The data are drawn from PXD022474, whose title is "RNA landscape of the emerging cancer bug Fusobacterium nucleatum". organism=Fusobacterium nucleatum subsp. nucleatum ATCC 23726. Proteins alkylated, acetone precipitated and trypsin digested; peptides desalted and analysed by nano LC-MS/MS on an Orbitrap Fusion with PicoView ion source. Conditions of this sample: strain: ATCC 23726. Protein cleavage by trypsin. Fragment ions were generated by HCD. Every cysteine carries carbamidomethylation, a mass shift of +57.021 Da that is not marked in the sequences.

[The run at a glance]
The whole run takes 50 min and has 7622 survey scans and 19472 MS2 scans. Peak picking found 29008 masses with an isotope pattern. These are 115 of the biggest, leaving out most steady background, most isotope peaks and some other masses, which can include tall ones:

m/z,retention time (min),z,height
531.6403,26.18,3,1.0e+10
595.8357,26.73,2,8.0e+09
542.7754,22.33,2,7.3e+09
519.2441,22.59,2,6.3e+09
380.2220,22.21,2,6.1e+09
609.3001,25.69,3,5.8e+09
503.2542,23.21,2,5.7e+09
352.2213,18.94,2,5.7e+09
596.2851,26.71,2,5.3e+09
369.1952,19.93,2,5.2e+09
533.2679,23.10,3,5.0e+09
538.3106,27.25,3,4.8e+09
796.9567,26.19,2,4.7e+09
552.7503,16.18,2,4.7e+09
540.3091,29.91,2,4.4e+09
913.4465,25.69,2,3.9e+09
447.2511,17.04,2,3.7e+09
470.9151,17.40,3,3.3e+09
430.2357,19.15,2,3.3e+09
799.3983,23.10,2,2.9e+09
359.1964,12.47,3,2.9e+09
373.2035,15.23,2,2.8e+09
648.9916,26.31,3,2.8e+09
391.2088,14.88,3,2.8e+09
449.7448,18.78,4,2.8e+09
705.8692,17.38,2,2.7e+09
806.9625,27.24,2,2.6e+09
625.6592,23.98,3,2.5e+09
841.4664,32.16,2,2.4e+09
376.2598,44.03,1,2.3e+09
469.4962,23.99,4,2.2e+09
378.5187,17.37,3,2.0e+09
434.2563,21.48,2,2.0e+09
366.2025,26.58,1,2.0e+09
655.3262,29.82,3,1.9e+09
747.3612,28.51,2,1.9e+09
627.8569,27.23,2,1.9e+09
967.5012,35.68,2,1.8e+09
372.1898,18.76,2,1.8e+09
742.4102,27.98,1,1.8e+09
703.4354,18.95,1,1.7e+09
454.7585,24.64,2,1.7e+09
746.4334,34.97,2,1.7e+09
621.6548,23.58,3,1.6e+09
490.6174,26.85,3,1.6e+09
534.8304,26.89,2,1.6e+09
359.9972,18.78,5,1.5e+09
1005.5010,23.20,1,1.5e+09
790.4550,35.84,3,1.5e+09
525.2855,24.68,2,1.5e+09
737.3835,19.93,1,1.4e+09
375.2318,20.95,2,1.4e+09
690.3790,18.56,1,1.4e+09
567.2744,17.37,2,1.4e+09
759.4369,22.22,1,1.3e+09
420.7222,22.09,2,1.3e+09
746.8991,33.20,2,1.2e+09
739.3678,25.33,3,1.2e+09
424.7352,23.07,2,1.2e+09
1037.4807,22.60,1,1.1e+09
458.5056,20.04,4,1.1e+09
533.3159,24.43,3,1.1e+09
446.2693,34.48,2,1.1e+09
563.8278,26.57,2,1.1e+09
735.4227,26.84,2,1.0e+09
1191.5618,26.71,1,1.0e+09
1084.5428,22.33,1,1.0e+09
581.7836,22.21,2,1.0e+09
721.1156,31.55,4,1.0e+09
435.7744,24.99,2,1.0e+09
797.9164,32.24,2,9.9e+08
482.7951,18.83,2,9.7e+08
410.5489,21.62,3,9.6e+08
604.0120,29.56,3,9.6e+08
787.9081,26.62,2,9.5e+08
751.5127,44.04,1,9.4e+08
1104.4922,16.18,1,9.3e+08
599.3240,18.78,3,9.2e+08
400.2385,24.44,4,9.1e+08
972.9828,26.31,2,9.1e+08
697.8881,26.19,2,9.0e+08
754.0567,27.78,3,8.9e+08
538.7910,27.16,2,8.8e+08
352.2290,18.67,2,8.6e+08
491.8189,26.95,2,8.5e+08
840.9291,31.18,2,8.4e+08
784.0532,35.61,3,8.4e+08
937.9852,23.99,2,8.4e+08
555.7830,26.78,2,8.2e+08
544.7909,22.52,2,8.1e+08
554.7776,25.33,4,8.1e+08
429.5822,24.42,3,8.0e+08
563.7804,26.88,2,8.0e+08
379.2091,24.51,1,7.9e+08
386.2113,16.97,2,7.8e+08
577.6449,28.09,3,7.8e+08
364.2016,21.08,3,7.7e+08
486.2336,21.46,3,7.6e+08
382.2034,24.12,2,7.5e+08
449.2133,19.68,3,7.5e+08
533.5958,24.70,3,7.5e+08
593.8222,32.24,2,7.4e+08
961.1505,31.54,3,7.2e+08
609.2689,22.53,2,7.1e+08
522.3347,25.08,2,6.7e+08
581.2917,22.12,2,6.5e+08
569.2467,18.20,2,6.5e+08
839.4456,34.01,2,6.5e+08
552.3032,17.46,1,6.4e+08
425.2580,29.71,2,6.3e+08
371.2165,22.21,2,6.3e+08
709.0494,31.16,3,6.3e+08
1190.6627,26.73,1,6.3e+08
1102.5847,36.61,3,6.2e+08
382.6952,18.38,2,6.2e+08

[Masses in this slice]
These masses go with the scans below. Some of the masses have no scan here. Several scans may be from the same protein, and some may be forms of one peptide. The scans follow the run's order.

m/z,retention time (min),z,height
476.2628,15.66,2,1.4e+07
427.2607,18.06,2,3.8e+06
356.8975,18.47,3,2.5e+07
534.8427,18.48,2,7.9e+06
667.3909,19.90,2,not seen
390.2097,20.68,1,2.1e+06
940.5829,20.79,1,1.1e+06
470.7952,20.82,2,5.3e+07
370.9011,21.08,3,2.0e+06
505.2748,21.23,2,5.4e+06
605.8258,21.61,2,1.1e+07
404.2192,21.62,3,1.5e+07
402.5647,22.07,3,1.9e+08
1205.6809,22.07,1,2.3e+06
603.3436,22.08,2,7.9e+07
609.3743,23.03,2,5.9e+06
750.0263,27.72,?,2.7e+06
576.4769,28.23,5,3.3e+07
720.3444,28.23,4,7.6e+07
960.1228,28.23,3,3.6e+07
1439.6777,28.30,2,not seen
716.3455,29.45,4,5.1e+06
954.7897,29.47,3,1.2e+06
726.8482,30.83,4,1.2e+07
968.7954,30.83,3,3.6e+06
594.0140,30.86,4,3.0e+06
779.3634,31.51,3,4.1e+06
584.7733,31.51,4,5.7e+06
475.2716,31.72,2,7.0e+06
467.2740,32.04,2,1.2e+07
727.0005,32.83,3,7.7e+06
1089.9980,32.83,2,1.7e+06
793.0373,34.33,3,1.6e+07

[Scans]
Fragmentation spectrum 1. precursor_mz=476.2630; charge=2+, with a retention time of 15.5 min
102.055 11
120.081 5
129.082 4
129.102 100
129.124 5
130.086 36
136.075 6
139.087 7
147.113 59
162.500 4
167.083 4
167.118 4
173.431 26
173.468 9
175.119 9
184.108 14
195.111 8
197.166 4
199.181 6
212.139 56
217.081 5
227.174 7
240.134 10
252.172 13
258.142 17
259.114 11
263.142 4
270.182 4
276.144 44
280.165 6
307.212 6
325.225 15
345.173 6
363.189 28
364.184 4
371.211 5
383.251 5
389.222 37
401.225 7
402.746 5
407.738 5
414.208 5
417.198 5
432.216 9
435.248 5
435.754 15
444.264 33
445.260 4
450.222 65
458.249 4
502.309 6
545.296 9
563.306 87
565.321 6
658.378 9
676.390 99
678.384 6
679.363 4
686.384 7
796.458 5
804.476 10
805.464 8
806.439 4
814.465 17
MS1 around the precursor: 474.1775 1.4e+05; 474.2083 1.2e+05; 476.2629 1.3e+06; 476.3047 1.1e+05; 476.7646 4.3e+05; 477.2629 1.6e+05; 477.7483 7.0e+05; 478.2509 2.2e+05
Call: M[Oxidation]KIISSEK
Certainty: 0.99
Also possible: n/a
Source protein: Metallo-beta-lactamase domain protein (HMPREF0397_1186, D5RDA1)
Peak assignments: y1-H2O at 129.102 | y6 at 676.390 | y5 at 563.306 | y4 at 450.222 | y1 at 147.113 | b2-CH4SO at 212.139 | b3 at 389.222 | y1-NH3 at 130.086 | precursor-CH4SO^2+ at 444.264 | y3 at 363.189 | y2-H2O at 258.142 | b3-CH4SO at 325.225 | b2-NH3 at 259.114 | immonium E at 102.055 | y7 at 804.476 | y6-H2O at 658.378 | y4-H2O at 432.216 | y5-H2O at 545.296 | II internal at 227.174 | b4 at 502.309 | II-CO internal at 199.181 | y3-H2O at 345.173 | SE internal at 217.081 | y7^2+ at 402.746 | b3-H2O at 371.211 | ISSE internal at 417.198

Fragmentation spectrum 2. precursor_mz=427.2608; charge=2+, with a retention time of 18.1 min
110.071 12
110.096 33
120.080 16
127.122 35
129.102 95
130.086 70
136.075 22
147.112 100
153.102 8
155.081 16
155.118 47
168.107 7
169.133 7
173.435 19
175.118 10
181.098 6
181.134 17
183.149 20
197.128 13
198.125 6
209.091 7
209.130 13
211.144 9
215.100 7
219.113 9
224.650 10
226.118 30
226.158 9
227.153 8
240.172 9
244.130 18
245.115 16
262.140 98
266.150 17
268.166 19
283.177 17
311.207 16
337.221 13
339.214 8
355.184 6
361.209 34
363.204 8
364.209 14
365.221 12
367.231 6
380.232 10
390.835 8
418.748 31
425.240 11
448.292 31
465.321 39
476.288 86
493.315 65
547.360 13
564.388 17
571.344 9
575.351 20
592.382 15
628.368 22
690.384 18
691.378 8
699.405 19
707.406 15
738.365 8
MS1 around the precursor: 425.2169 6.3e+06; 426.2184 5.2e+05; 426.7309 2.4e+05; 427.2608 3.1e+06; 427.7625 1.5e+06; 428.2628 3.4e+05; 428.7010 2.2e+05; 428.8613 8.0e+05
Call: [Delta:H(2)C(2)]-KAGPIVDK
Certainty: 0.90
Also possible: n/a
Source protein: Metallo-beta-lactamase domain protein (HMPREF0397_1186, D5RDA1)
Peak assignments: y1 at 147.112 | y2 at 262.140 | y1-H2O at 129.102 | b5-NH3 at 476.288 | y1-NH3 at 130.086 | b5 at 493.315 | b1 at 155.118 | a5 at 465.321 | a1 at 127.122 | y3 at 361.209 | precursor-NH3^2+ at 418.748 | AGP internal at 226.118 | y6 at 628.368 | PI-CO internal at 183.149 | b6-NH3 at 575.351 | y7 at 699.405 | GPI internal at 268.166 | y2-H2O at 244.130 | b7-NH3 at 690.384 | a6 at 564.388 | b3-NH3 at 266.150 | b3 at 283.177 | y2-NH3 at 245.115 | GP internal at 155.081 | b6 at 592.382 | b7 at 707.406 | b2-NH3 at 209.130 | PIVD internal at 425.240 | b4 at 380.232 | PI internal at 211.144 | b2 at 226.158 | y5 at 571.344 | b4-NH3 at 363.204

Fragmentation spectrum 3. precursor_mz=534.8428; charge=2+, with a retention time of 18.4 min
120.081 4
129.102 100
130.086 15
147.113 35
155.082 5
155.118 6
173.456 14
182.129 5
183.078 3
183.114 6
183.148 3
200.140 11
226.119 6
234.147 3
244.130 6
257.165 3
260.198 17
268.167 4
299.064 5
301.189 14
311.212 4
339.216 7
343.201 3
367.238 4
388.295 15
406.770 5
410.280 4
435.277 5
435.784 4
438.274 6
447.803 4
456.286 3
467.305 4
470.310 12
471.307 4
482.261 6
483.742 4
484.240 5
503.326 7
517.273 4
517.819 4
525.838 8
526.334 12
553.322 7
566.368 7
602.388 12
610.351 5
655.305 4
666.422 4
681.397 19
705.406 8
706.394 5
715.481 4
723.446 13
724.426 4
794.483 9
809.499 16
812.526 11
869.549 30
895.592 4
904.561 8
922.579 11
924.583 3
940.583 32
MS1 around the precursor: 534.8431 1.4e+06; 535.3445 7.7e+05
Call: KAGPIVDKIK
Certainty: 0.99
Also possible: n/a
Source protein: Metallo-beta-lactamase domain protein (HMPREF0397_1186, D5RDA1)
Peak assignments: y1-H2O at 129.102 | y1 at 147.113 | y9 at 940.583 | y8 at 869.549 | b7 at 681.397 | y2 at 260.198 | b8 at 809.499 | y1-NH3 at 130.086 | y3 at 388.295 | precursor-NH3^2+ at 526.334 | y5 at 602.388 | y7 at 812.526 | b9 at 922.579 | b2 at 200.140 | b9-H2O at 904.561 | precursor-H2O^2+ at 525.838 | y4 at 503.326 | b6 at 566.368 | DK internal at 244.130 | AGP internal at 226.119 | b2-NH3 at 183.114 | GP internal at 155.082 | y7^2+ at 406.770 | b2-H2O at 182.129 | y8^2+ at 435.277 | GPI internal at 268.167 | GPIV internal at 367.238 | y6 at 715.481 | PIVDKI internal at 666.422 | b5 at 467.305 | IVDK internal at 456.286 | VDK internal at 343.201 | b3 at 257.165

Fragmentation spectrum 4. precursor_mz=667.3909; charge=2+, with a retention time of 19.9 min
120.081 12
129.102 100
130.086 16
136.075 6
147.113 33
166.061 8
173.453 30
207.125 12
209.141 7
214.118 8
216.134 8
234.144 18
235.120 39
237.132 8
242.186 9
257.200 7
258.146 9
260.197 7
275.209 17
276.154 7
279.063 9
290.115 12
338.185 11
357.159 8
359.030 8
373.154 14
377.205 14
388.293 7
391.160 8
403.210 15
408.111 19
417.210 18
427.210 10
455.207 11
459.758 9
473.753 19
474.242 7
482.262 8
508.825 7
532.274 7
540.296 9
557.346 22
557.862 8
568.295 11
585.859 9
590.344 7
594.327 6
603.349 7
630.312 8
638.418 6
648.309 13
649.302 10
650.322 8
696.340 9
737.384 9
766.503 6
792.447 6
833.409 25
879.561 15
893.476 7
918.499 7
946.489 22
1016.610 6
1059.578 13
Call: YGPHIQHLLKK
Certainty: 0.99
Also possible: n/a
Source protein: Metallo-beta-lactamase domain protein (HMPREF0397_1186, D5RDA1)
Peak assignments: y1-H2O at 129.102 | y1 at 147.113 | b7 at 833.409 | b8 at 946.489 | y9^2+ at 557.346 | b8^2+ at 473.753 | b7^2+ at 417.210 | y2 at 275.209 | y1-NH3 at 130.086 | y7 at 879.561 | b9 at 1059.578 | b5 at 568.295 | b4 at 455.207 | a4 at 427.210 | b6 at 696.340 | a5 at 540.296 | y10^2+ at 585.859 | a8 at 918.499 | y2-H2O at 257.200 | y3 at 388.293 | y8^2+ at 508.825 | immonium Y at 136.075 | y6 at 766.503 | b10^2+ at 594.327

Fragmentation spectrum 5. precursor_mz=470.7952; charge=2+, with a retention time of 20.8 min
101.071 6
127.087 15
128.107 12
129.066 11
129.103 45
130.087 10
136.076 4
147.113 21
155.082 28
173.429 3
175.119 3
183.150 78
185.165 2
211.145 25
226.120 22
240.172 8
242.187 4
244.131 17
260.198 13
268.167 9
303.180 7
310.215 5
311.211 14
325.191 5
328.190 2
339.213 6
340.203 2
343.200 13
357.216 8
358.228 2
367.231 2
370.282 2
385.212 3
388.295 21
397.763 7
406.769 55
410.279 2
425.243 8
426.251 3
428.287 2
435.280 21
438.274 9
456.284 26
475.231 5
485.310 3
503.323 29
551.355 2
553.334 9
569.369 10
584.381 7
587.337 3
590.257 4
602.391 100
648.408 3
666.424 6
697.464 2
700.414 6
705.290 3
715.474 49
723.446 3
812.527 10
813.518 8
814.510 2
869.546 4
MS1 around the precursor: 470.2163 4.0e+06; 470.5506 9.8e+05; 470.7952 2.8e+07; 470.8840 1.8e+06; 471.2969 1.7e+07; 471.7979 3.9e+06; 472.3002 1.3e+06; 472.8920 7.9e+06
Relative to scan 3, this peptide measures about 128.10 Da lighter. Recurring here: scan 3's y3, y4, y5, y6, y7, y7^2+, y8 and y8^2+. Moved by the same mass: scan 3's b3 to 129.066 (b2 here), b6 to 438.274 (b5 here).
Call: AGPIVDKIK
Certainty: 0.99
Also possible: n/a
Source protein: Metallo-beta-lactamase domain protein (HMPREF0397_1186, D5RDA1)
Peak assignments: y5 at 602.391 | PI-CO internal at 183.150 | y7^2+ at 406.769 | y6 at 715.474 | y1-H2O at 129.103 | y4 at 503.323 | GP internal at 155.082 | IVDK internal at 456.284 | PI internal at 211.145 | b3 at 226.120 | y1 at 147.113 | y8^2+ at 435.280 | y3 at 388.295 | DK internal at 244.131 | GP-CO internal at 127.087 | VDK internal at 343.200 | y2 at 260.198 | b2 at 129.066 | y1-NH3 at 130.087 | y7 at 812.527 | GPI internal at 268.167 | b5 at 438.274 | PIVDK internal at 553.334 | PIVD internal at 425.243 | DKI internal at 357.216 | y7-H2O^2+ at 397.763 | y5-H2O at 584.381 | a2 at 101.071 | PIVDKI internal at 666.424 | PIV internal at 310.215 | y2-H2O at 242.187 | y8 at 869.546 | y4-H2O at 485.310 | a5 at 410.279 | y3-H2O at 370.282 | IVD internal at 328.190 | y6-H2O at 697.464

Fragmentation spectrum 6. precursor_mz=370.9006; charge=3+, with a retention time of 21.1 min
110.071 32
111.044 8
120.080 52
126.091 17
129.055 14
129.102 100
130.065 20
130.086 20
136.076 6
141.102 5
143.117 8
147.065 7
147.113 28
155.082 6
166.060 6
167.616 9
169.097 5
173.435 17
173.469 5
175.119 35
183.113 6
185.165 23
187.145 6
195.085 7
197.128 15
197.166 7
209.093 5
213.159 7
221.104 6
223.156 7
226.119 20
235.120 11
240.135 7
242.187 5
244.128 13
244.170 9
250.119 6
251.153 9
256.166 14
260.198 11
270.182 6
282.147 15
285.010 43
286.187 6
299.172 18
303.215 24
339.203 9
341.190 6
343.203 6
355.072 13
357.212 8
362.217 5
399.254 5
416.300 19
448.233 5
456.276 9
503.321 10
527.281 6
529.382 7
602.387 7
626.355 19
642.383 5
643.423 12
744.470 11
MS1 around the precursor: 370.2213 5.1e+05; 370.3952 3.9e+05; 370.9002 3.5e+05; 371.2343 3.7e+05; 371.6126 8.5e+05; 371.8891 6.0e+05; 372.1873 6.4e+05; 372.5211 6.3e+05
Call: no peptide assigned

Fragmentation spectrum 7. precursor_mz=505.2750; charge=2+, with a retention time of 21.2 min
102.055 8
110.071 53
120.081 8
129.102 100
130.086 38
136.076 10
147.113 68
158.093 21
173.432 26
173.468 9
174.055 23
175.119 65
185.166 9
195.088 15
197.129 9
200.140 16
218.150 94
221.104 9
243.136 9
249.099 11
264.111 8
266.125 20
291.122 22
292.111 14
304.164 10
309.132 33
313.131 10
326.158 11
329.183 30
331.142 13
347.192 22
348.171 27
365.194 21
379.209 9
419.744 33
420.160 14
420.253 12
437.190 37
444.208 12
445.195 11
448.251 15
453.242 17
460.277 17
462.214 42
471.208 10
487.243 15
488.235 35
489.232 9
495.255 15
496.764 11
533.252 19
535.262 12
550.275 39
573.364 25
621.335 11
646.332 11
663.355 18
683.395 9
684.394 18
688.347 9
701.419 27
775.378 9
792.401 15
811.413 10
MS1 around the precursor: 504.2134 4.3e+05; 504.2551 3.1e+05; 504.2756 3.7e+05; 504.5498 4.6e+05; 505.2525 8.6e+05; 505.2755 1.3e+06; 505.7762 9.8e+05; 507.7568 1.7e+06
Call: NGHQLIEAK
Certainty: 0.99
Also possible: n/a
Source protein: Metallo-beta-lactamase domain protein (HMPREF0397_1186, D5RDA1)
Peak assignments: y1-H2O at 129.102 | y2 at 218.150 | y1 at 147.113 | immonium H at 110.071 | b5 at 550.275 | y1-NH3 at 130.086 | b4 at 437.190 | y7^2+ at 419.744 | b3 at 309.132 | y3-H2O at 329.183 | y6 at 701.419 | y5 at 573.364 | b3-H2O at 291.122 | y3 at 347.192 | HQ internal at 266.125 | b5-NH3 at 533.252 | b6 at 663.355 | y6-NH3 at 684.394 | y4 at 460.277 | y2-H2O at 200.140 | GH internal at 195.088 | y8^2+ at 448.251 | b7 at 792.401 | b4-NH3 at 420.160 | precursor-NH3^2+ at 496.764 | b6-NH3 at 646.332 | IE internal at 243.136 | HQL internal at 379.209 | b7-NH3 at 775.378 | immonium E at 102.055

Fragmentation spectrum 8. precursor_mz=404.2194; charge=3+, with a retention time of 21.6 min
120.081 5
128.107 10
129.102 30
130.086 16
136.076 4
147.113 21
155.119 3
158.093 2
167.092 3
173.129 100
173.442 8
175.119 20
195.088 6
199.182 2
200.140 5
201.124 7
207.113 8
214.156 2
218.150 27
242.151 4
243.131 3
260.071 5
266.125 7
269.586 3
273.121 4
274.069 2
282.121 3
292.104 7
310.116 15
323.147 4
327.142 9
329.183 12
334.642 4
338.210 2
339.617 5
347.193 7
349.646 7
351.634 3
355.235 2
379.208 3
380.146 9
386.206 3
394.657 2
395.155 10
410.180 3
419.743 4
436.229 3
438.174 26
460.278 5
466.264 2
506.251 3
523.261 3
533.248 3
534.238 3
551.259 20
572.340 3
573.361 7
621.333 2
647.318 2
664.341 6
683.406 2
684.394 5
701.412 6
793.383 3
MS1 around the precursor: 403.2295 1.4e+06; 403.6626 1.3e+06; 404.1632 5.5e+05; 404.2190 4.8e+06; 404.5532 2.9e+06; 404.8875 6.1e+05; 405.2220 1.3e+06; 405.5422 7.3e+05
Relative to scan 7, the neutral mass is about 201.10 Da heavier. The peaks in common include that scan's y1, y2, y3, y4, y5 and y7^2+.
Call: SIN[Deamidated]GHQLIEAK
Certainty: 0.95
Also possible: n/a
Source protein: Metallo-beta-lactamase domain protein (HMPREF0397_1186, D5RDA1)
Peak assignments: a2 at 173.129 | y1-H2O at 129.102 | y2 at 218.150 | N[Deamidated]GHQ internal at 438.174 | y1 at 147.113 | y1-NH3 at 130.086 | N[Deamidated]GH internal at 310.116 | y3-H2O at 329.183 | b2 at 201.124 | y3 at 347.193 | y5 at 573.361 | HQ internal at 266.125 | GH internal at 195.088 | y4 at 460.278 | y6-NH3 at 684.394 | y2-H2O at 200.140 | GHQ internal at 323.147 | y7^2+ at 419.743 | QL internal at 242.151 | HQL internal at 379.208 | GHQL internal at 436.229 | GH-CO internal at 167.092 | QL-CO internal at 214.156 | QLI internal at 355.235 | y6-H2O at 683.406

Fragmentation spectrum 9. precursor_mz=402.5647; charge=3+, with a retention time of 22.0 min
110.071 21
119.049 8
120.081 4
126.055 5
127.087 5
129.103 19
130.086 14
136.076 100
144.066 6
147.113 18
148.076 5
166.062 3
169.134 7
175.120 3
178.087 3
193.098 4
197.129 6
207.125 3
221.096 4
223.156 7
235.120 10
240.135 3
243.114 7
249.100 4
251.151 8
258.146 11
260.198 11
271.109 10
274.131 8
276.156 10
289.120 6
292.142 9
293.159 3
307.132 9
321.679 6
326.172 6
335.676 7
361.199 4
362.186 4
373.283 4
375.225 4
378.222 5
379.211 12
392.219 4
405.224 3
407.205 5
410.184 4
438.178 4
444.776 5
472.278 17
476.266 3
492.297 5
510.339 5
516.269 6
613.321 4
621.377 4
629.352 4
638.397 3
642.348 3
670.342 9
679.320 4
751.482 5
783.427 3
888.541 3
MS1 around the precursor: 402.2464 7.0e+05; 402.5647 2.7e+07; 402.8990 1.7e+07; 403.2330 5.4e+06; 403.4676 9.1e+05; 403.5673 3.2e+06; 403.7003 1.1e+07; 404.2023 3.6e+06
Relative to scan 4, the neutral mass is about 128.09 Da lighter. Recurring here: that scan's y1. Moved by the same mass, divided by the ion's charge: scan 4's y3 to 260.198 (y2 here), y6 to 638.397 (y5 here), y7 to 751.482 (y6 here), y8^2+ to 444.776 (y7^2+ here).
Call: YGPHIQHLLK
Certainty: 0.99
Also possible: n/a
Source protein: Metallo-beta-lactamase domain protein (HMPREF0397_1186, D5RDA1)
Peak assignments: immonium Y at 136.076 | immonium H at 110.071 | y1-H2O at 129.103 | y1 at 147.113 | y1-NH3 at 130.086 | HIQ internal at 379.211 | y2 at 260.198 | PH internal at 235.120 | GPH internal at 292.142 | HI internal at 251.151 | HI-CO internal at 223.156 | HIQH internal at 516.269 | y7^2+ at 444.776 | y6 at 751.482 | y4 at 510.339 | IQHL internal at 492.297 | a2 at 193.098 | b6-NH3 at 679.320 | y3 at 373.283 | PHIQH internal at 613.321 | y5-NH3 at 621.377 | b2 at 221.096 | y5 at 638.397 | PH-CO internal at 207.125 | y7 at 888.541 | PHIQ internal at 476.266 | GPHI internal at 405.224

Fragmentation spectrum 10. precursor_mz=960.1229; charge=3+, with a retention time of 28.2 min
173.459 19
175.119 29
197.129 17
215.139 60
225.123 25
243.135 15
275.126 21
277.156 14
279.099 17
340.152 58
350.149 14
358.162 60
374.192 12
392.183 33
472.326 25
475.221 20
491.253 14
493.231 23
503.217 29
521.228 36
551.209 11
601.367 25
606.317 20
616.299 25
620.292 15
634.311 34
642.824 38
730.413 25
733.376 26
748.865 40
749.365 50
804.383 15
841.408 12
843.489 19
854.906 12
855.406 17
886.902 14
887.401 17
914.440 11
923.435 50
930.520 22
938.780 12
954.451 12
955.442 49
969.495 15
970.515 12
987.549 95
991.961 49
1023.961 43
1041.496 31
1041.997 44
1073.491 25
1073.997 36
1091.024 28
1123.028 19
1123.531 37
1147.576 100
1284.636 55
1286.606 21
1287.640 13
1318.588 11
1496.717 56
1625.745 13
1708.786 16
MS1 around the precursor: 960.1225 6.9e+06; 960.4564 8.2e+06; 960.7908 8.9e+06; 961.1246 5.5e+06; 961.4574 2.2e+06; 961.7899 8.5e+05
Call: ELDYLVVHHM[Oxidation]EPDHCGSIEELALR
Certainty: 0.99
Also possible: n/a
Source protein: Metallo-beta-lactamase domain protein (HMPREF0397_1186, D5RDA1)
Peak assignments: y10 at 1147.576 | y9 at 987.549 | a2 at 215.139 | b3 at 358.162 | b3-H2O at 340.152 | y13 at 1496.717 | y11 at 1284.636 | y13^2+ iso1 at 749.365 | y16-CH4SO^2+ at 923.435 | y16^2+ at 955.442 | y17-CH4SO^2+ at 991.961 | y18-CH4SO^2+ iso1 at 1041.997 | y17^2+ at 1023.961 | y13^2+ at 748.865 | y11^2+ at 642.824 | y19^2+ iso1 at 1123.531 | y18^2+ iso1 at 1073.997 | b4 at 521.228 | b5 at 634.311 | LDY internal at 392.183 | y18-CH4SO^2+ at 1041.496 | y1 at 175.119 | b4-H2O at 503.217 | y19-CH4SO^2+ at 1091.024 | b6 at 733.376 | b2-H2O at 225.123 | y4 at 472.326 | y5 at 601.367 | y6 at 730.413 | y18^2+ at 1073.491 | b5-H2O at 616.299 | a4 at 493.231 | y8 at 930.520 | HH internal at 275.126 | a5 at 606.317 | y19^2+ at 1123.028 | y7 at 843.489 | y15^2+ iso1 at 887.401 | y15-CH4SO^2+ iso1 at 855.406 | DY internal at 279.099 | y15-CH4SO at 1708.786 | b2 at 243.135 | y14-H2O^2+ at 804.383 | b8 at 969.495 | y15^2+ at 886.902 | YL internal at 277.156 | DYLV internal at 491.253 | y14 at 1625.745 | y15-CH4SO^2+ at 854.906 | y9-NH3 at 970.515 | precursor-NH3^3+ at 954.451 | VHH internal at 374.192

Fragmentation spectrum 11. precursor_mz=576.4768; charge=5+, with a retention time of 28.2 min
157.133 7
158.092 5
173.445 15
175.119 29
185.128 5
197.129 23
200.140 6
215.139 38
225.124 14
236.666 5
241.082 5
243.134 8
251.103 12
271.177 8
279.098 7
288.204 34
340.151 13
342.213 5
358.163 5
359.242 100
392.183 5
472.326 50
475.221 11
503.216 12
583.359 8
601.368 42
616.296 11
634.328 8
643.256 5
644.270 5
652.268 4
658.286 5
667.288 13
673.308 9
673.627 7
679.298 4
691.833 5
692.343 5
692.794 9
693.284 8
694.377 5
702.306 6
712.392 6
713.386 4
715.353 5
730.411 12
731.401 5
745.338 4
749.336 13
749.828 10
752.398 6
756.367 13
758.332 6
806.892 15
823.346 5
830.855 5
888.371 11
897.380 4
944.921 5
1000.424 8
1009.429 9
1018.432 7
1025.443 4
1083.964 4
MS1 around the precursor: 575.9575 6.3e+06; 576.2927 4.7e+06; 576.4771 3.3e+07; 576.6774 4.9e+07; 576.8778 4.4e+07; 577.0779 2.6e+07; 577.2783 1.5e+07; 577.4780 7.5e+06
The same neutral mass as scan 10, in a different charge state and at about the same time. Recurring here: scan 10's b2, b3, y1, y4, y5 and y6.
Call: ELDYLVVHHM[Oxidation]EPDHCGSIEELALR
Certainty: 0.90
Also possible: n/a
Source protein: Metallo-beta-lactamase domain protein (HMPREF0397_1186, D5RDA1)
Peak assignments: y3 at 359.242 | y4 at 472.326 | y5 at 601.368 | a2 at 215.139 | y2 at 288.204 | y1 at 175.119 | b2-H2O at 225.124 | b3-H2O at 340.151 | b4-H2O at 503.216 | y6 at 730.411 | DY-CO internal at 251.103 | b5-H2O at 616.296 | b17-H2O^2+ at 1009.429 | b2 at 243.134 | y2-NH3 at 271.177 | y5-H2O at 583.359 | DY internal at 279.098 | b17^2+ at 1018.432 | LA-CO internal at 157.133 | y6-H2O at 712.392 | LDY internal at 392.183 | b3 at 358.163 | LA internal at 185.128 | y3-NH3 at 342.213 | b11^2+ at 691.833 | y4^2+ at 236.666 | y1-NH3 at 158.092 | b17^3+ at 679.298 | y6-NH3 at 713.386

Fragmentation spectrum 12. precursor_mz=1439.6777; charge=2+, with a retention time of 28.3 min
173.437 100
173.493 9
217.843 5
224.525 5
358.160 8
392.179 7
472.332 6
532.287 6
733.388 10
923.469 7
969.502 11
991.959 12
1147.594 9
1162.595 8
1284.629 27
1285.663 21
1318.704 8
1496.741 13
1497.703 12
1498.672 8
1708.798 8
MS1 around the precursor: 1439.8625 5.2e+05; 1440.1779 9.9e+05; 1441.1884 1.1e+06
Same neutral mass as scan 10, in a different charge state and at about the same time. Recurring here: that scan's b3, b6, y4, y10 and y13.
Call: ELDYLVVHHM[Oxidation]EPDHCGSIEELALR
Certainty: 0.90
Also possible: n/a
Source protein: Metallo-beta-lactamase domain protein (HMPREF0397_1186, D5RDA1)
Peak assignments: y13 at 1496.741 | b6 at 733.388 | y10 at 1147.594 | b3 at 358.160 | y4 at 472.332

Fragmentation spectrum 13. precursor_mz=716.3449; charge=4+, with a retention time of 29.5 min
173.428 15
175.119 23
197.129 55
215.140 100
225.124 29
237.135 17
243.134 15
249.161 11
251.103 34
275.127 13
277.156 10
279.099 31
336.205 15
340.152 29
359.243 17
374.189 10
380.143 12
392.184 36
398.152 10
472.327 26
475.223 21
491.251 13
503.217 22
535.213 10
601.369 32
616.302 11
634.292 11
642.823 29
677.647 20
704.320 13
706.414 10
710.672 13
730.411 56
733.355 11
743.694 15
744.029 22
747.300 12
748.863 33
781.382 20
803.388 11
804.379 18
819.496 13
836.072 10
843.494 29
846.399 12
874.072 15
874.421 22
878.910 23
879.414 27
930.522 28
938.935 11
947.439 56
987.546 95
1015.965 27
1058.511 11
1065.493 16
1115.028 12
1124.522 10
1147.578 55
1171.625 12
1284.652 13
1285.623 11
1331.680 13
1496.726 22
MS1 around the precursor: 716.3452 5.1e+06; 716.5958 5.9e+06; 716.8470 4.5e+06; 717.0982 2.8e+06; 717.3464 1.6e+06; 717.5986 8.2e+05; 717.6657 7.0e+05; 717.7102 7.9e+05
Relative to scan 12, the neutral mass is about 15.99 Da lighter. Recurring here: scan 12's y4, y10 and y13.
Call: ELDYLVVHHMEPDHCGSIEELALR
Certainty: 0.99
Also possible: n/a
Source protein: Metallo-beta-lactamase domain protein (HMPREF0397_1186, D5RDA1)
Peak assignments: a2 at 215.140 | y9 at 987.546 | y6 at 730.411 | y16^2+ at 947.439 | y10 at 1147.578 | LDY internal at 392.184 | DY-CO internal at 251.103 | y13^2+ at 748.863 | y5 at 601.369 | DY internal at 279.099 | b2-H2O at 225.124 | b3-H2O at 340.152 | y7 at 843.494 | y11^2+ at 642.823 | y8 at 930.522 | y15^2+ iso1 at 879.414 | y17^2+ at 1015.965 | y4 at 472.327 | y1 at 175.119 | y15^2+ at 878.910 | y13 at 1496.726 | y19^3+ iso1 at 744.029 | b4-H2O at 503.217 | y20^3+ at 781.382 | y17^3+ at 677.647 | y14-H2O^2+ at 804.379 | VH internal at 237.135 | y3 at 359.243 | y18^2+ at 1065.493 | y22^3+ at 874.072 | b2 at 243.134 | y19^3+ at 743.694 | VVH internal at 336.205 | y11 at 1284.652 | y18^3+ at 710.672 | DYLV internal at 491.251 | HH internal at 275.127 | HME-H2O internal at 380.143 | y19^2+ at 1115.028 | b5-H2O at 616.302 | YL-CO internal at 249.161 | y16-NH3^2+ at 938.935 | YL internal at 277.156 | HHME internal at 535.213 | HME internal at 398.152

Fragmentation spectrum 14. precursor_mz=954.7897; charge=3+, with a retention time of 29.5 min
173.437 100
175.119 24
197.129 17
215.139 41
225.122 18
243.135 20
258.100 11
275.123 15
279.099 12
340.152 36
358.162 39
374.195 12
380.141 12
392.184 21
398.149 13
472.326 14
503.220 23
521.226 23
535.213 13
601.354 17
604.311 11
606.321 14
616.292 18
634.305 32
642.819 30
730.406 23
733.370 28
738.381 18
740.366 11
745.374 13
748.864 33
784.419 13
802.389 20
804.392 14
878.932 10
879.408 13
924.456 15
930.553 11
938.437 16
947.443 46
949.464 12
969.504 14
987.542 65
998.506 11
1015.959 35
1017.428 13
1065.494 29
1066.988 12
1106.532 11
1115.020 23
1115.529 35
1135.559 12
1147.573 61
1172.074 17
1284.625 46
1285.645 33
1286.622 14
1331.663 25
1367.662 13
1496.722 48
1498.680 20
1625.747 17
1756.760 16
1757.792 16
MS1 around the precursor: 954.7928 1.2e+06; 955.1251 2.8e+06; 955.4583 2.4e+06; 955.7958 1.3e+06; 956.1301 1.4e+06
The same neutral mass as scan 13, at another charge and at about the same time. Shared peaks include scan 13's y11, y11^2+, y13, y13^2+, y16^2+, y17^2+, y18^2+ and y19^2+.
Call: ELDYLVVHHMEPDHCGSIEELALR
Certainty: 0.99
Also possible: n/a
Source protein: Metallo-beta-lactamase domain protein (HMPREF0397_1186, D5RDA1)
Peak assignments: y9 at 987.542 | y10 at 1147.573 | y13 at 1496.722 | y16^2+ at 947.443 | y11 at 1284.625 | a2 at 215.139 | b3 at 358.162 | b3-H2O at 340.152 | y19^2+ iso1 at 1115.529 | y17^2+ at 1015.959 | y13^2+ at 748.864 | b5 at 634.305 | y11^2+ at 642.819 | y18^2+ at 1065.494 | b6 at 733.370 | y1 at 175.119 | b4 at 521.226 | b4-H2O at 503.220 | y6 at 730.406 | y19^2+ at 1115.020 | LDY internal at 392.184 | b2 at 243.135 | b2-H2O at 225.122 | b5-H2O at 616.292 | y14 at 1625.747 | y16-H2O^2+ at 938.437 | HH internal at 275.123 | b8 at 969.504 | y4 at 472.326 | y14-H2O^2+ at 804.392 | HME internal at 398.149 | HME-H2O internal at 380.141 | b18^2+ at 1066.988 | DY internal at 279.099 | VHH internal at 374.195 | y19-NH3^2+ at 1106.532

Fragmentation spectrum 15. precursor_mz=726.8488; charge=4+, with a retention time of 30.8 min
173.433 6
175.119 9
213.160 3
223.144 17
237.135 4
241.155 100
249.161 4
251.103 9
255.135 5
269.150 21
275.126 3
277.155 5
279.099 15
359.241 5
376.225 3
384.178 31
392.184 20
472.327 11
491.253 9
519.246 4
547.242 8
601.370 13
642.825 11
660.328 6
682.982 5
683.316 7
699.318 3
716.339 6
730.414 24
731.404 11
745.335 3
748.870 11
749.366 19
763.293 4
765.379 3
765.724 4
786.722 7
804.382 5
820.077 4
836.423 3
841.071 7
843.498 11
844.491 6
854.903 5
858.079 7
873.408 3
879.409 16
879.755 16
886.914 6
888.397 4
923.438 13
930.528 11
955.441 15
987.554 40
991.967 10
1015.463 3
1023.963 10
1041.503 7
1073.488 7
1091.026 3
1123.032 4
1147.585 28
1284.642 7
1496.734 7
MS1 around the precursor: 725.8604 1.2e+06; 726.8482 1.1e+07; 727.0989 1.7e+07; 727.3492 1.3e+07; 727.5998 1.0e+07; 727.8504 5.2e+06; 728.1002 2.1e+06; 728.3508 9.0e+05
Compared with scan 11, the neutral mass is about 26.02 Da heavier. Recurring here: that scan's y1, y3, y4, y5 and y6. Shifted by that mass: scan 11's b2 to 269.150, b3 to 384.178.
Call: [Delta:H(2)C(2)]-ELDYLVVHHM[Oxidation]EPDHCGSIEELALR
Certainty: 0.90
Also possible: n/a
Source protein: Metallo-beta-lactamase domain protein (HMPREF0397_1186, D5RDA1)
Peak assignments: a2 at 241.155 | y9 at 987.554 | b3 at 384.178 | y10 at 1147.585 | y6 at 730.414 | b2 at 269.150 | LDY internal at 392.184 | y13^2+ iso1 at 749.366 | b14^2+ at 879.409 | y16^2+ at 955.441 | DY internal at 279.099 | y16-CH4SO^2+ at 923.438 | y5 at 601.370 | y8 at 930.528 | y11^2+ at 642.825 | y7 at 843.498 | y13^2+ at 748.870 | y4 at 472.327 | y17^2+ at 1023.963 | y17-CH4SO^2+ at 991.967 | DY-CO internal at 251.103 | DYLV internal at 491.253 | y1 at 175.119 | b4 at 547.242 | y17^3+ iso1 at 683.316 | y11 at 1284.642 | y18-CH4SO^2+ at 1041.503 | y18^2+ at 1073.488 | y21^3+ at 841.071 | y20^3+ at 786.722 | y13 at 1496.734 | b5 at 660.328 | y15^2+ at 886.914 | YL internal at 277.155 | y3 at 359.241 | y15-CH4SO^2+ at 854.903 | y17^3+ at 682.982 | y14-H2O^2+ at 804.382 | YL-CO internal at 249.161 | y19^2+ at 1123.032 | a4 at 519.246 | VH internal at 237.135 | HH internal at 275.126 | y17-NH3^2+ at 1015.463 | LV internal at 213.160 | YLV internal at 376.225

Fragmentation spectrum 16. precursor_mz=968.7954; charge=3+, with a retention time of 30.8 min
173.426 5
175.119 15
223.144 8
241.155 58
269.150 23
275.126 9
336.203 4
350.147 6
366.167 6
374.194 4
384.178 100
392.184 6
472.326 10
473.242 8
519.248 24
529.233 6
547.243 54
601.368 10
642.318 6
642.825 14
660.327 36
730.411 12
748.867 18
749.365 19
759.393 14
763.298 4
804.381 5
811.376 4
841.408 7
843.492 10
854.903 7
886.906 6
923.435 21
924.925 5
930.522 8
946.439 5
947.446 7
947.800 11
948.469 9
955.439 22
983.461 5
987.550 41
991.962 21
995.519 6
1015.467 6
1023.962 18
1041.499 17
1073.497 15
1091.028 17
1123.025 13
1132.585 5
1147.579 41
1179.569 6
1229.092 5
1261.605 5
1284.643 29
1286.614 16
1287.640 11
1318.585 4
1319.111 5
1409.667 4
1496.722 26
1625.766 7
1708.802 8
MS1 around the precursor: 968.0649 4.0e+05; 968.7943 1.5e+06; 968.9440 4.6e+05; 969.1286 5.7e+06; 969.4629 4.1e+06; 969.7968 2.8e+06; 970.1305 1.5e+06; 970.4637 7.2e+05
The same neutral mass as scan 15, in a different charge state and at about the same time. The peaks in common include scan 15's y11^2+, y13, y13^2+, y15^2+, y16^2+, y17^2+, y18^2+ and y19^2+.
Call: [Delta:H(2)C(2)]-ELDYLVVHHM[Oxidation]EPDHCGSIEELALR
Certainty: 0.90
Also possible: n/a
Source protein: Metallo-beta-lactamase domain protein (HMPREF0397_1186, D5RDA1)
Peak assignments: b3 at 384.178 | a2 at 241.155 | b4 at 547.243 | y10 at 1147.579 | y9 at 987.550 | b5 at 660.327 | y11 at 1284.643 | y13 at 1496.722 | a4 at 519.248 | b2 at 269.150 | y16^2+ at 955.439 | y16-CH4SO^2+ at 923.435 | y17-CH4SO^2+ at 991.962 | y13^2+ iso1 at 749.365 | y13^2+ at 748.867 | y17^2+ at 1023.962 | y18-CH4SO^2+ at 1041.499 | y19-CH4SO^2+ at 1091.028 | y18^2+ at 1073.497 | y1 at 175.119 | b6 at 759.393 | y11^2+ at 642.825 | y19^2+ at 1123.025 | y6 at 730.411 | y4 at 472.326 | y5 at 601.368 | y7 at 843.492 | HH internal at 275.126 | y8 at 930.522 | y15-CH4SO at 1708.802 | y14 at 1625.766 | y15-CH4SO^2+ at 854.903 | LDY internal at 392.184 | b4-H2O at 529.233 | b5-H2O at 642.318 | b8 at 995.519 | y15^2+ at 886.906 | b3-H2O at 366.167 | PDH internal at 350.147 | y20^2+ at 1179.569 | y14-H2O^2+ at 804.381 | b9 at 1132.585 | y16-H2O^2+ at 946.439 | b10-H2O at 1261.605 | VVH internal at 336.203 | VHH internal at 374.194

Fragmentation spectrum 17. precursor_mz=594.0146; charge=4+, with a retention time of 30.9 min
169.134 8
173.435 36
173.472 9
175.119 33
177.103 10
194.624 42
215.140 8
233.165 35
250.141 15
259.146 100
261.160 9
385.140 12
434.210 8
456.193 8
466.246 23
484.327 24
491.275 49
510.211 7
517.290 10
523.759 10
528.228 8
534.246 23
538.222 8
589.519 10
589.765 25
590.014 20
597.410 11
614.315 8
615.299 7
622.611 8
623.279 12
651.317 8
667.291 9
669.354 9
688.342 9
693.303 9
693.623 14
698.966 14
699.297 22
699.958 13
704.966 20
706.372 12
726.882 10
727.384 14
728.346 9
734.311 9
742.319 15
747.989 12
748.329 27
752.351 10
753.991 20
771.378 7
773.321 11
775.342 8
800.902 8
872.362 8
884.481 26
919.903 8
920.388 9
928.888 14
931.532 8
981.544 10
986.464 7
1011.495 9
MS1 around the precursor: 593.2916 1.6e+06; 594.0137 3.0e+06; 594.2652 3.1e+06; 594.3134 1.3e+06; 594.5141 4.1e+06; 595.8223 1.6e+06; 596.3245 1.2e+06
Call: LFNDEVNWDRDWLDEGRR and a calcium ion in place of two protons (+37.947 Da), position not fixed by the fragments
Certainty: 0.40
Also possible: n/a
Source protein: Metallo-beta-lactamase domain protein (HMPREF0397_1186, D5RDA1), if the peptide is right
Peak assignments: y4^2+ at 259.146 | y3^2+ at 194.624 | a2 at 233.165 | y1 at 175.119 | precursor-NH3^4+ at 589.765 | y7^2+ at 466.246 | y16^3+ at 704.966 | y17^3+ at 753.991 | precursor-NH3^4+ iso1 at 590.014 | y4-H2O^2+ at 250.141 | y6-H2O at 727.384 | b14^2+ at 928.888 | y11^2+ at 752.351 | precursor-H2O^4+ at 589.519 | y4 at 517.290 | y8^2+ at 523.759 | b2 at 261.160

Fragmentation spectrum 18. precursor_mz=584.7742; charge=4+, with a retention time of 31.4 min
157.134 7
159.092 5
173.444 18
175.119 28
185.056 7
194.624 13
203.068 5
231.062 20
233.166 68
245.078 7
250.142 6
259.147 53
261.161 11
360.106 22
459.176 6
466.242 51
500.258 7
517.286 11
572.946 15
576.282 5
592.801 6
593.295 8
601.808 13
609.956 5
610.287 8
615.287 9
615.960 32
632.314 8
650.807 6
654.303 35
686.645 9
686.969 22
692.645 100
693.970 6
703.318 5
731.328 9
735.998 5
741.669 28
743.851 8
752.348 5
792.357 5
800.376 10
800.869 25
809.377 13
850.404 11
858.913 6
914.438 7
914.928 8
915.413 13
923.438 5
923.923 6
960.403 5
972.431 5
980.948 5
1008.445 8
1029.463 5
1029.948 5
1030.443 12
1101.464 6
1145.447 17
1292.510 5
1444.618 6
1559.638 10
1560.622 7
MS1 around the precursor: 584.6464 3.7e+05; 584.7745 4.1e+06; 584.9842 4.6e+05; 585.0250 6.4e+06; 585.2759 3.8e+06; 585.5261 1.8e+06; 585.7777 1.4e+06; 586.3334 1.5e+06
Call: LFN[Deamidated]DEVNWDRDWLDEGRR
Certainty: 0.95
Also possible: n/a
Source protein: Metallo-beta-lactamase domain protein (HMPREF0397_1186, D5RDA1)
Peak assignments: y16^3+ at 692.645 | a2 at 233.166 | y4^2+ at 259.147 | y7^2+ at 466.242 | y15^3+ at 654.303 | y14^3+ at 615.960 | y1 at 175.119 | y17^3+ at 741.669 | y12-NH3^2+ at 800.869 | N[Deamidated]DE internal at 360.106 | N[Deamidated]D internal at 231.062 | y13^3+ at 572.946 | y9^2+ at 601.808 | y3^2+ at 194.624 | y12^2+ at 809.377 | y16-NH3^2+ iso1 at 1030.443 | y13-NH3^2+ at 850.404 | y4 at 517.286 | b2 at 261.161 | y12-H2O^2+ at 800.376 | y5-NH3 at 615.287 | y5 at 632.314 | y14-NH3^2+ at 914.928 | y9-NH3^2+ at 593.295 | y11-NH3^2+ at 743.851 | DE internal at 245.078 | y4-NH3 at 500.258 | y10-NH3^2+ at 650.807 | y13^2+ at 858.913 | y4-H2O^2+ at 250.142 | N[Deamidated]DEV internal at 459.176 | y9-H2O^2+ at 592.801 | y15^2+ at 980.948 | y14^2+ at 923.438 | y16-NH3^2+ at 1029.948 | immonium W at 159.092 | y15-NH3^2+ at 972.431 | N[Deamidated]D-CO internal at 203.068

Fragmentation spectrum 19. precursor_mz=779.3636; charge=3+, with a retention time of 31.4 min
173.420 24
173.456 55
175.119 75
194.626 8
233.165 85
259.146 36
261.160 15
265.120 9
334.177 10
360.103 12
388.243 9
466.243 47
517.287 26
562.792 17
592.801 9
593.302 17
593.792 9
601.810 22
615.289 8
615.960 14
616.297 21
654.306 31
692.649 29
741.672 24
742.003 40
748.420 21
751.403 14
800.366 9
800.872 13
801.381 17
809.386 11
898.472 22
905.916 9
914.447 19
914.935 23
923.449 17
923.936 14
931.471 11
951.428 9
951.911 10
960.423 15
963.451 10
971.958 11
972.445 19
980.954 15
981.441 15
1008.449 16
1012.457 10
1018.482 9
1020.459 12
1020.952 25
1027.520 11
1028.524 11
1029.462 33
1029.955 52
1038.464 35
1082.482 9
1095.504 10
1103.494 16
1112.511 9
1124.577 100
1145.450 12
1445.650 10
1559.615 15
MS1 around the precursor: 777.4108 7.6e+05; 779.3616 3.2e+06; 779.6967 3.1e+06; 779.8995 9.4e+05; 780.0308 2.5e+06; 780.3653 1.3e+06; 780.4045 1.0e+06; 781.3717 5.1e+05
Call: LFN[Deamidated]DEVNWDRDWLDEGRR
Certainty: 0.40
Also possible: n/a
Source protein: Metallo-beta-lactamase domain protein (HMPREF0397_1186, D5RDA1), if the peptide is right
Peak assignments: a2 at 233.165 | y1 at 175.119 | y16-NH3^2+ at 1029.955 | y7^2+ at 466.243 | y17^3+ iso1 at 742.003 | y4^2+ at 259.146 | y16^2+ at 1038.464 | y8-NH3 at 1029.462 | y15^3+ at 654.306 | y16^3+ at 692.649 | y4 at 517.287 | y17^3+ at 741.672 | y14-NH3^2+ at 914.935 | y9^2+ at 601.810 | y15-NH3^2+ at 972.445 | y7-NH3 at 914.447 | y14^2+ at 923.449 | y9-NH3^2+ at 593.302 | y17-NH3^2+ at 1103.494 | y15^2+ at 980.954 | b2 at 261.160 | y12-NH3^2+ at 800.872 | N[Deamidated]DE internal at 360.103 | y12^2+ at 809.386 | y15-H2O^2+ at 971.958 | y7 at 931.471 | y9-H2O^2+ at 592.801 | y12-H2O^2+ at 800.366 | y3 at 388.243 | y3^2+ at 194.626 | y5-NH3 at 615.289

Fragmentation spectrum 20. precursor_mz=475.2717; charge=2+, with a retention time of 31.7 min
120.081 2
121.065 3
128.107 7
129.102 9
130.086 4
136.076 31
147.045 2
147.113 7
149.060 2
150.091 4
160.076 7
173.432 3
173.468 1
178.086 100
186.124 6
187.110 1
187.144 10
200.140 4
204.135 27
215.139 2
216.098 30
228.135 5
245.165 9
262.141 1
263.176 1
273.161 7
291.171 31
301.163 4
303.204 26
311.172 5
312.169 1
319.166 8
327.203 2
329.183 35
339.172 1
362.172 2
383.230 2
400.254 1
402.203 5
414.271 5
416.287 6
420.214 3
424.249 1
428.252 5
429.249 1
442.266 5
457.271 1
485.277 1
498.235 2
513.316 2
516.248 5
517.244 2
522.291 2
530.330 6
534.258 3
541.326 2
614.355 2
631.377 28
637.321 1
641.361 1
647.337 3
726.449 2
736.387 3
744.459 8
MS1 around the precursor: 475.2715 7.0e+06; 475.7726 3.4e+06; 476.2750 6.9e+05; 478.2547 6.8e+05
Call: [Acetyl]-YLTNIVGK
Certainty: 0.90
Also possible: n/a
Source protein: Metallo-beta-lactamase domain protein (HMPREF0397_1186, D5RDA1)
Peak assignments: a1 at 178.086 | LTN internal at 329.183 | immonium Y at 136.076 | a2 at 291.171 | TN internal at 216.098 | y6 at 631.377 | y2 at 204.135 | y3 at 303.204 | LT-CO internal at 187.144 | y1-H2O at 129.102 | y7 at 744.459 | b2 at 319.166 | y1 at 147.113 | y4 at 416.287 | y5 at 530.330 | y2-H2O at 186.124 | LTN-H2O internal at 311.172 | b4-H2O at 516.248 | NI internal at 228.135 | b3-H2O at 402.203 | TNIV internal at 428.252 | LTNI internal at 442.266 | y1-NH3 at 130.086 | NI-CO internal at 200.140 | b4 at 534.258 | b5 at 647.337 | b3 at 420.214 | NIV internal at 327.203 | LT internal at 215.139 | y7-H2O at 726.449 | y6-NH3 at 614.355 | y2-NH3 at 187.110

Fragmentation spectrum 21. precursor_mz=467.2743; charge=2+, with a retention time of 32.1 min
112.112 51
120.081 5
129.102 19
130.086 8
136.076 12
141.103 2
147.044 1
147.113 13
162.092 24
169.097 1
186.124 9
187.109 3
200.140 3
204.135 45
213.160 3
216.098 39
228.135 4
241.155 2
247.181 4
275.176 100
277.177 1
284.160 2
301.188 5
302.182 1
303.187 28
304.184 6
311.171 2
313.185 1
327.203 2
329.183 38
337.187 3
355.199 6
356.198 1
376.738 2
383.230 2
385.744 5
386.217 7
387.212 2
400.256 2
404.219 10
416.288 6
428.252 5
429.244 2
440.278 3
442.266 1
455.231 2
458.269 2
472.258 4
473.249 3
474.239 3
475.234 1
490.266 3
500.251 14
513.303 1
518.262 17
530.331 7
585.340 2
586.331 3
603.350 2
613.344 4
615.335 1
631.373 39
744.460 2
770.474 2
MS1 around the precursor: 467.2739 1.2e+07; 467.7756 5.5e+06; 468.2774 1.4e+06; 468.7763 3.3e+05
Compared with scan 20, this peptide measures about 15.99 Da lighter. Shared peaks include scan 20's y1, y2, y4, y5, y6 and y7. Moved by the same mass: scan 20's b3 to 404.219, b4 to 518.262.
Call: [Delta:H(2)C(2)]-YLTNIVGK
Certainty: 0.90
Also possible: n/a
Source protein: Metallo-beta-lactamase domain protein (HMPREF0397_1186, D5RDA1)
Peak assignments: a2 at 275.176 | y2 at 204.135 | y6 at 631.373 | TN internal at 216.098 | LTN internal at 329.183 | a1 at 162.092 | y1-H2O at 129.102 | b4 at 518.262 | b4-H2O at 500.251 | y1 at 147.113 | immonium Y at 136.076 | b3 at 404.219 | y2-H2O at 186.124 | y1-NH3 at 130.086 | y5 at 530.331 | y4 at 416.288 | TNIV internal at 428.252 | NI internal at 228.135 | IV internal at 213.160 | y2-NH3 at 187.109 | NI-CO internal at 200.140 | a4 at 490.266 | LTN-H2O internal at 311.171 | precursor-H2O^2+ at 458.269 | NIV internal at 327.203 | y7 at 744.460 | y5-NH3 at 513.303 | LTNI internal at 442.266

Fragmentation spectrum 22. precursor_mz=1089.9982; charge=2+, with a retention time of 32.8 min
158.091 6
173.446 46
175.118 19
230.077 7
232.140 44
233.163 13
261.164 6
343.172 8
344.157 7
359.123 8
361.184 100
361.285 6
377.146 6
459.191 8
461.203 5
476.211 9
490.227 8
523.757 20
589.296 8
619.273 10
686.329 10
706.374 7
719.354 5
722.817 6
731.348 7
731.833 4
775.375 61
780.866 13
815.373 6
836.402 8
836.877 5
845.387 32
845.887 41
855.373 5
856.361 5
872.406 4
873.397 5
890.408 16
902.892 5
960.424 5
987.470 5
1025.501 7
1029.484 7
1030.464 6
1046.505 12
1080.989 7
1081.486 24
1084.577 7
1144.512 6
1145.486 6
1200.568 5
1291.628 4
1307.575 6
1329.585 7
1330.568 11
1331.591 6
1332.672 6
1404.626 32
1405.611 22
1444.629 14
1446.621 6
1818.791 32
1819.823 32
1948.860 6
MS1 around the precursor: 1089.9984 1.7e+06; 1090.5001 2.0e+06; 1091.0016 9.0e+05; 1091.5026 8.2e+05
Call: LFNDEVNWDRDWLDEGR
Certainty: 0.99
Also possible: n/a
Source protein: Metallo-beta-lactamase domain protein (HMPREF0397_1186, D5RDA1)
Peak assignments: y3 at 361.184 | y6 at 775.375 | y2 at 232.140 | y13^2+ iso1 at 845.887 | b14 at 1818.791 | y13^2+ at 845.387 | b11 at 1404.626 | precursor-NH3^2+ at 1081.486 | y8^2+ at 523.757 | y1 at 175.118 | y7 at 890.408 | y11-NH3 at 1444.629 | y12^2+ at 780.866 | a2 at 233.163 | y8 at 1046.505 | y10-NH3 at 1330.568 | b5 at 619.273 | y4 at 476.211 | NDE internal at 359.123 | b4 at 490.227 | y5 at 589.296 | y4-NH3 at 459.191 | y3-H2O at 343.172 | y10-H2O at 1329.585 | precursor-H2O^2+ at 1080.989 | y8-NH3 at 1029.484 | y3-NH3 at 344.157 | ND internal at 230.077 | y1-NH3 at 158.091 | FND internal at 377.146 | y9-NH3 at 1144.512 | b2 at 261.164 | b7-NH3 at 815.373 | y11-NH3^2+ at 722.817 | y14^2+ at 902.892 | y13-NH3^2+ at 836.877 | y7-H2O at 872.406

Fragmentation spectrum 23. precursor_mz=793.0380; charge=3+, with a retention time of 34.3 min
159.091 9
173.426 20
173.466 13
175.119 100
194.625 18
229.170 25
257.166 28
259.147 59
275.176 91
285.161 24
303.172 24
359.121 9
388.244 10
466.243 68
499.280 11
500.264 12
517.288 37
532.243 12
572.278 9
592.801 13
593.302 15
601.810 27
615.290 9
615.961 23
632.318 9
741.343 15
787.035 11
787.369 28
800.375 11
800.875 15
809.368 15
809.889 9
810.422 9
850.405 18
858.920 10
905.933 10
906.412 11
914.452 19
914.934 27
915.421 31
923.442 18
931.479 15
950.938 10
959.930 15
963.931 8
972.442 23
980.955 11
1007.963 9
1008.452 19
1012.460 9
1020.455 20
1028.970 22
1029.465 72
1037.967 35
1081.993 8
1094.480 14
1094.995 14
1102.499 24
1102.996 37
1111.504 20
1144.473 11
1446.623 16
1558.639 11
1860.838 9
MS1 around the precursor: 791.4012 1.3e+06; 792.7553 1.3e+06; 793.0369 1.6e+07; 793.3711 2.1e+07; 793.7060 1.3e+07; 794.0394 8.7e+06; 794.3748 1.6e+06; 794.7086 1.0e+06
Relative to scan 18, this peptide measures about 41.02 Da heavier. Shared peaks include that scan's y4, y4^2+, y5, y7^2+, y9^2+, y13^2+, y14^2+ and y15^2+.
Call: [Acetyl]-LFNDEVNWDRDWLDEGRR
Certainty: 0.70
Also possible: n/a
Source protein: Metallo-beta-lactamase domain protein (HMPREF0397_1186, D5RDA1), if the peptide is right
Peak assignments: y1 at 175.119 | a2 at 275.176 | y7^2+ at 466.243 | y4^2+ at 259.147 | y17-NH3^2+ at 1102.996 | y4 at 517.288 | y16^2+ at 1037.967 | precursor-NH3^3+ at 787.369 | y9^2+ at 601.810 | y14-NH3^2+ at 914.934 | y17-H2O^2+ at 1102.499 | b2 at 303.172 | b2-H2O at 285.161 | y15-NH3^2+ at 972.442 | y16-H2O^2+ at 1028.970 | y17^2+ at 1111.504 | y7-NH3 at 914.452 | y13-NH3^2+ at 850.405 | y14^2+ at 923.442 | y3^2+ at 194.625 | b11 at 1446.623 | y12-NH3^2+ at 800.875 | y7 at 931.479 | y17^3+ at 741.343 | y9-NH3^2+ at 593.302 | y9-H2O^2+ at 592.801 | b4 at 532.243 | y4-NH3 at 500.264 | y15^2+ at 980.955 | y4-H2O at 499.280 | precursor-H2O^3+ at 787.035 | y12-H2O^2+ at 800.375 | y13^2+ at 858.920 | y3 at 388.244 | y5 at 632.318 | y5-NH3 at 615.290 | b14 at 1860.838 | immonium W at 159.091 | NDE internal at 359.121

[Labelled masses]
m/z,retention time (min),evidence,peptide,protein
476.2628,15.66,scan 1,M[Oxidation]KIISSEK,Metallo-beta-lactamase domain protein (D5RDA1)
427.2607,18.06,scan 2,[Delta:H(2)C(2)]-KAGPIVDK,Metallo-beta-lactamase domain protein (D5RDA1)
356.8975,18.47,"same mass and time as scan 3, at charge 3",KAGPIVDKIK,Metallo-beta-lactamase domain protein (D5RDA1)
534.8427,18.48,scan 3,KAGPIVDKIK,Metallo-beta-lactamase domain protein (D5RDA1)
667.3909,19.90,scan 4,YGPHIQHLLKK,Metallo-beta-lactamase domain protein (D5RDA1)
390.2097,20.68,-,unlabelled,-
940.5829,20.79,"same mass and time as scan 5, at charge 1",AGPIVDKIK,Metallo-beta-lactamase domain protein (D5RDA1)
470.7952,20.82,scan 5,AGPIVDKIK,Metallo-beta-lactamase domain protein (D5RDA1)
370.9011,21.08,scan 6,unlabelled,-
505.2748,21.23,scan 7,NGHQLIEAK,Metallo-beta-lactamase domain protein (D5RDA1)
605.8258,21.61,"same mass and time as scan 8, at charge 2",SIN[Deamidated]GHQLIEAK,Metallo-beta-lactamase domain protein (D5RDA1)
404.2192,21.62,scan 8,SIN[Deamidated]GHQLIEAK,Metallo-beta-lactamase domain protein (D5RDA1)
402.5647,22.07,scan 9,YGPHIQHLLK,Metallo-beta-lactamase domain protein (D5RDA1)
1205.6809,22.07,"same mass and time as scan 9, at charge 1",YGPHIQHLLK,Metallo-beta-lactamase domain protein (D5RDA1)
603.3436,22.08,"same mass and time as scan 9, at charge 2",YGPHIQHLLK,Metallo-beta-lactamase domain protein (D5RDA1)
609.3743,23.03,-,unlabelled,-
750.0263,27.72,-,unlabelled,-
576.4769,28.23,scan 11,ELDYLVVHHM[Oxidation]EPDHCGSIEELALR,Metallo-beta-lactamase domain protein (D5RDA1)
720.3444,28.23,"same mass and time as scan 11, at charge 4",ELDYLVVHHM[Oxidation]EPDHCGSIEELALR,Metallo-beta-lactamase domain protein (D5RDA1)
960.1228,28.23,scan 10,ELDYLVVHHM[Oxidation]EPDHCGSIEELALR,Metallo-beta-lactamase domain protein (D5RDA1)
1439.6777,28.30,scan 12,ELDYLVVHHM[Oxidation]EPDHCGSIEELALR,Metallo-beta-lactamase domain protein (D5RDA1)
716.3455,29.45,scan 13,ELDYLVVHHMEPDHCGSIEELALR,Metallo-beta-lactamase domain protein (D5RDA1)
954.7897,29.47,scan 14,ELDYLVVHHMEPDHCGSIEELALR,Metallo-beta-lactamase domain protein (D5RDA1)
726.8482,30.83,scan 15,[Delta:H(2)C(2)]-ELDYLVVHHM[Oxidation]EPDHCGSIEELALR,Metallo-beta-lactamase domain protein (D5RDA1)
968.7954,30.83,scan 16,[Delta:H(2)C(2)]-ELDYLVVHHM[Oxidation]EPDHCGSIEELALR,Metallo-beta-lactamase domain protein (D5RDA1)
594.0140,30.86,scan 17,"LFNDEVNWDRDWLDEGRR plus a calcium ion in place of two protons (+37.947 Da), site not determined (only a guess)","Metallo-beta-lactamase domain protein (D5RDA1), if the peptide is right"
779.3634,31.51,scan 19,LFN[Deamidated]DEVNWDRDWLDEGRR (only a guess),"Metallo-beta-lactamase domain protein (D5RDA1), if the peptide is right"
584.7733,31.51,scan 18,LFN[Deamidated]DEVNWDRDWLDEGRR,Metallo-beta-lactamase domain protein (D5RDA1)
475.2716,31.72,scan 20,[Acetyl]-YLTNIVGK,Metallo-beta-lactamase domain protein (D5RDA1)
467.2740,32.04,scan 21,[Delta:H(2)C(2)]-YLTNIVGK,Metallo-beta-lactamase domain protein (D5RDA1)
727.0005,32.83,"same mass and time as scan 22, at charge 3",LFNDEVNWDRDWLDEGR,Metallo-beta-lactamase domain protein (D5RDA1)
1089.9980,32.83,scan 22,LFNDEVNWDRDWLDEGR,Metallo-beta-lactamase domain protein (D5RDA1)
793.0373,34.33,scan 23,[Acetyl]-LFNDEVNWDRDWLDEGRR (uncertain),"Metallo-beta-lactamase domain protein (D5RDA1), if the peptide is right"

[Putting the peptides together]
- Scans 1, 2, 3, 4, 5, 7, 8, 9, 10, 11, 12, 13, 14, 15, 16, 18, 20, 21 and 22: 12 peptides of Metallo-beta-lactamase domain protein (HMPREF0397_1186, D5RDA1). These scans cover residues 72-95, 99-106, 118-128 and 180-225 of its 405 residues. Scans 17, 19 and 23 may belong here too.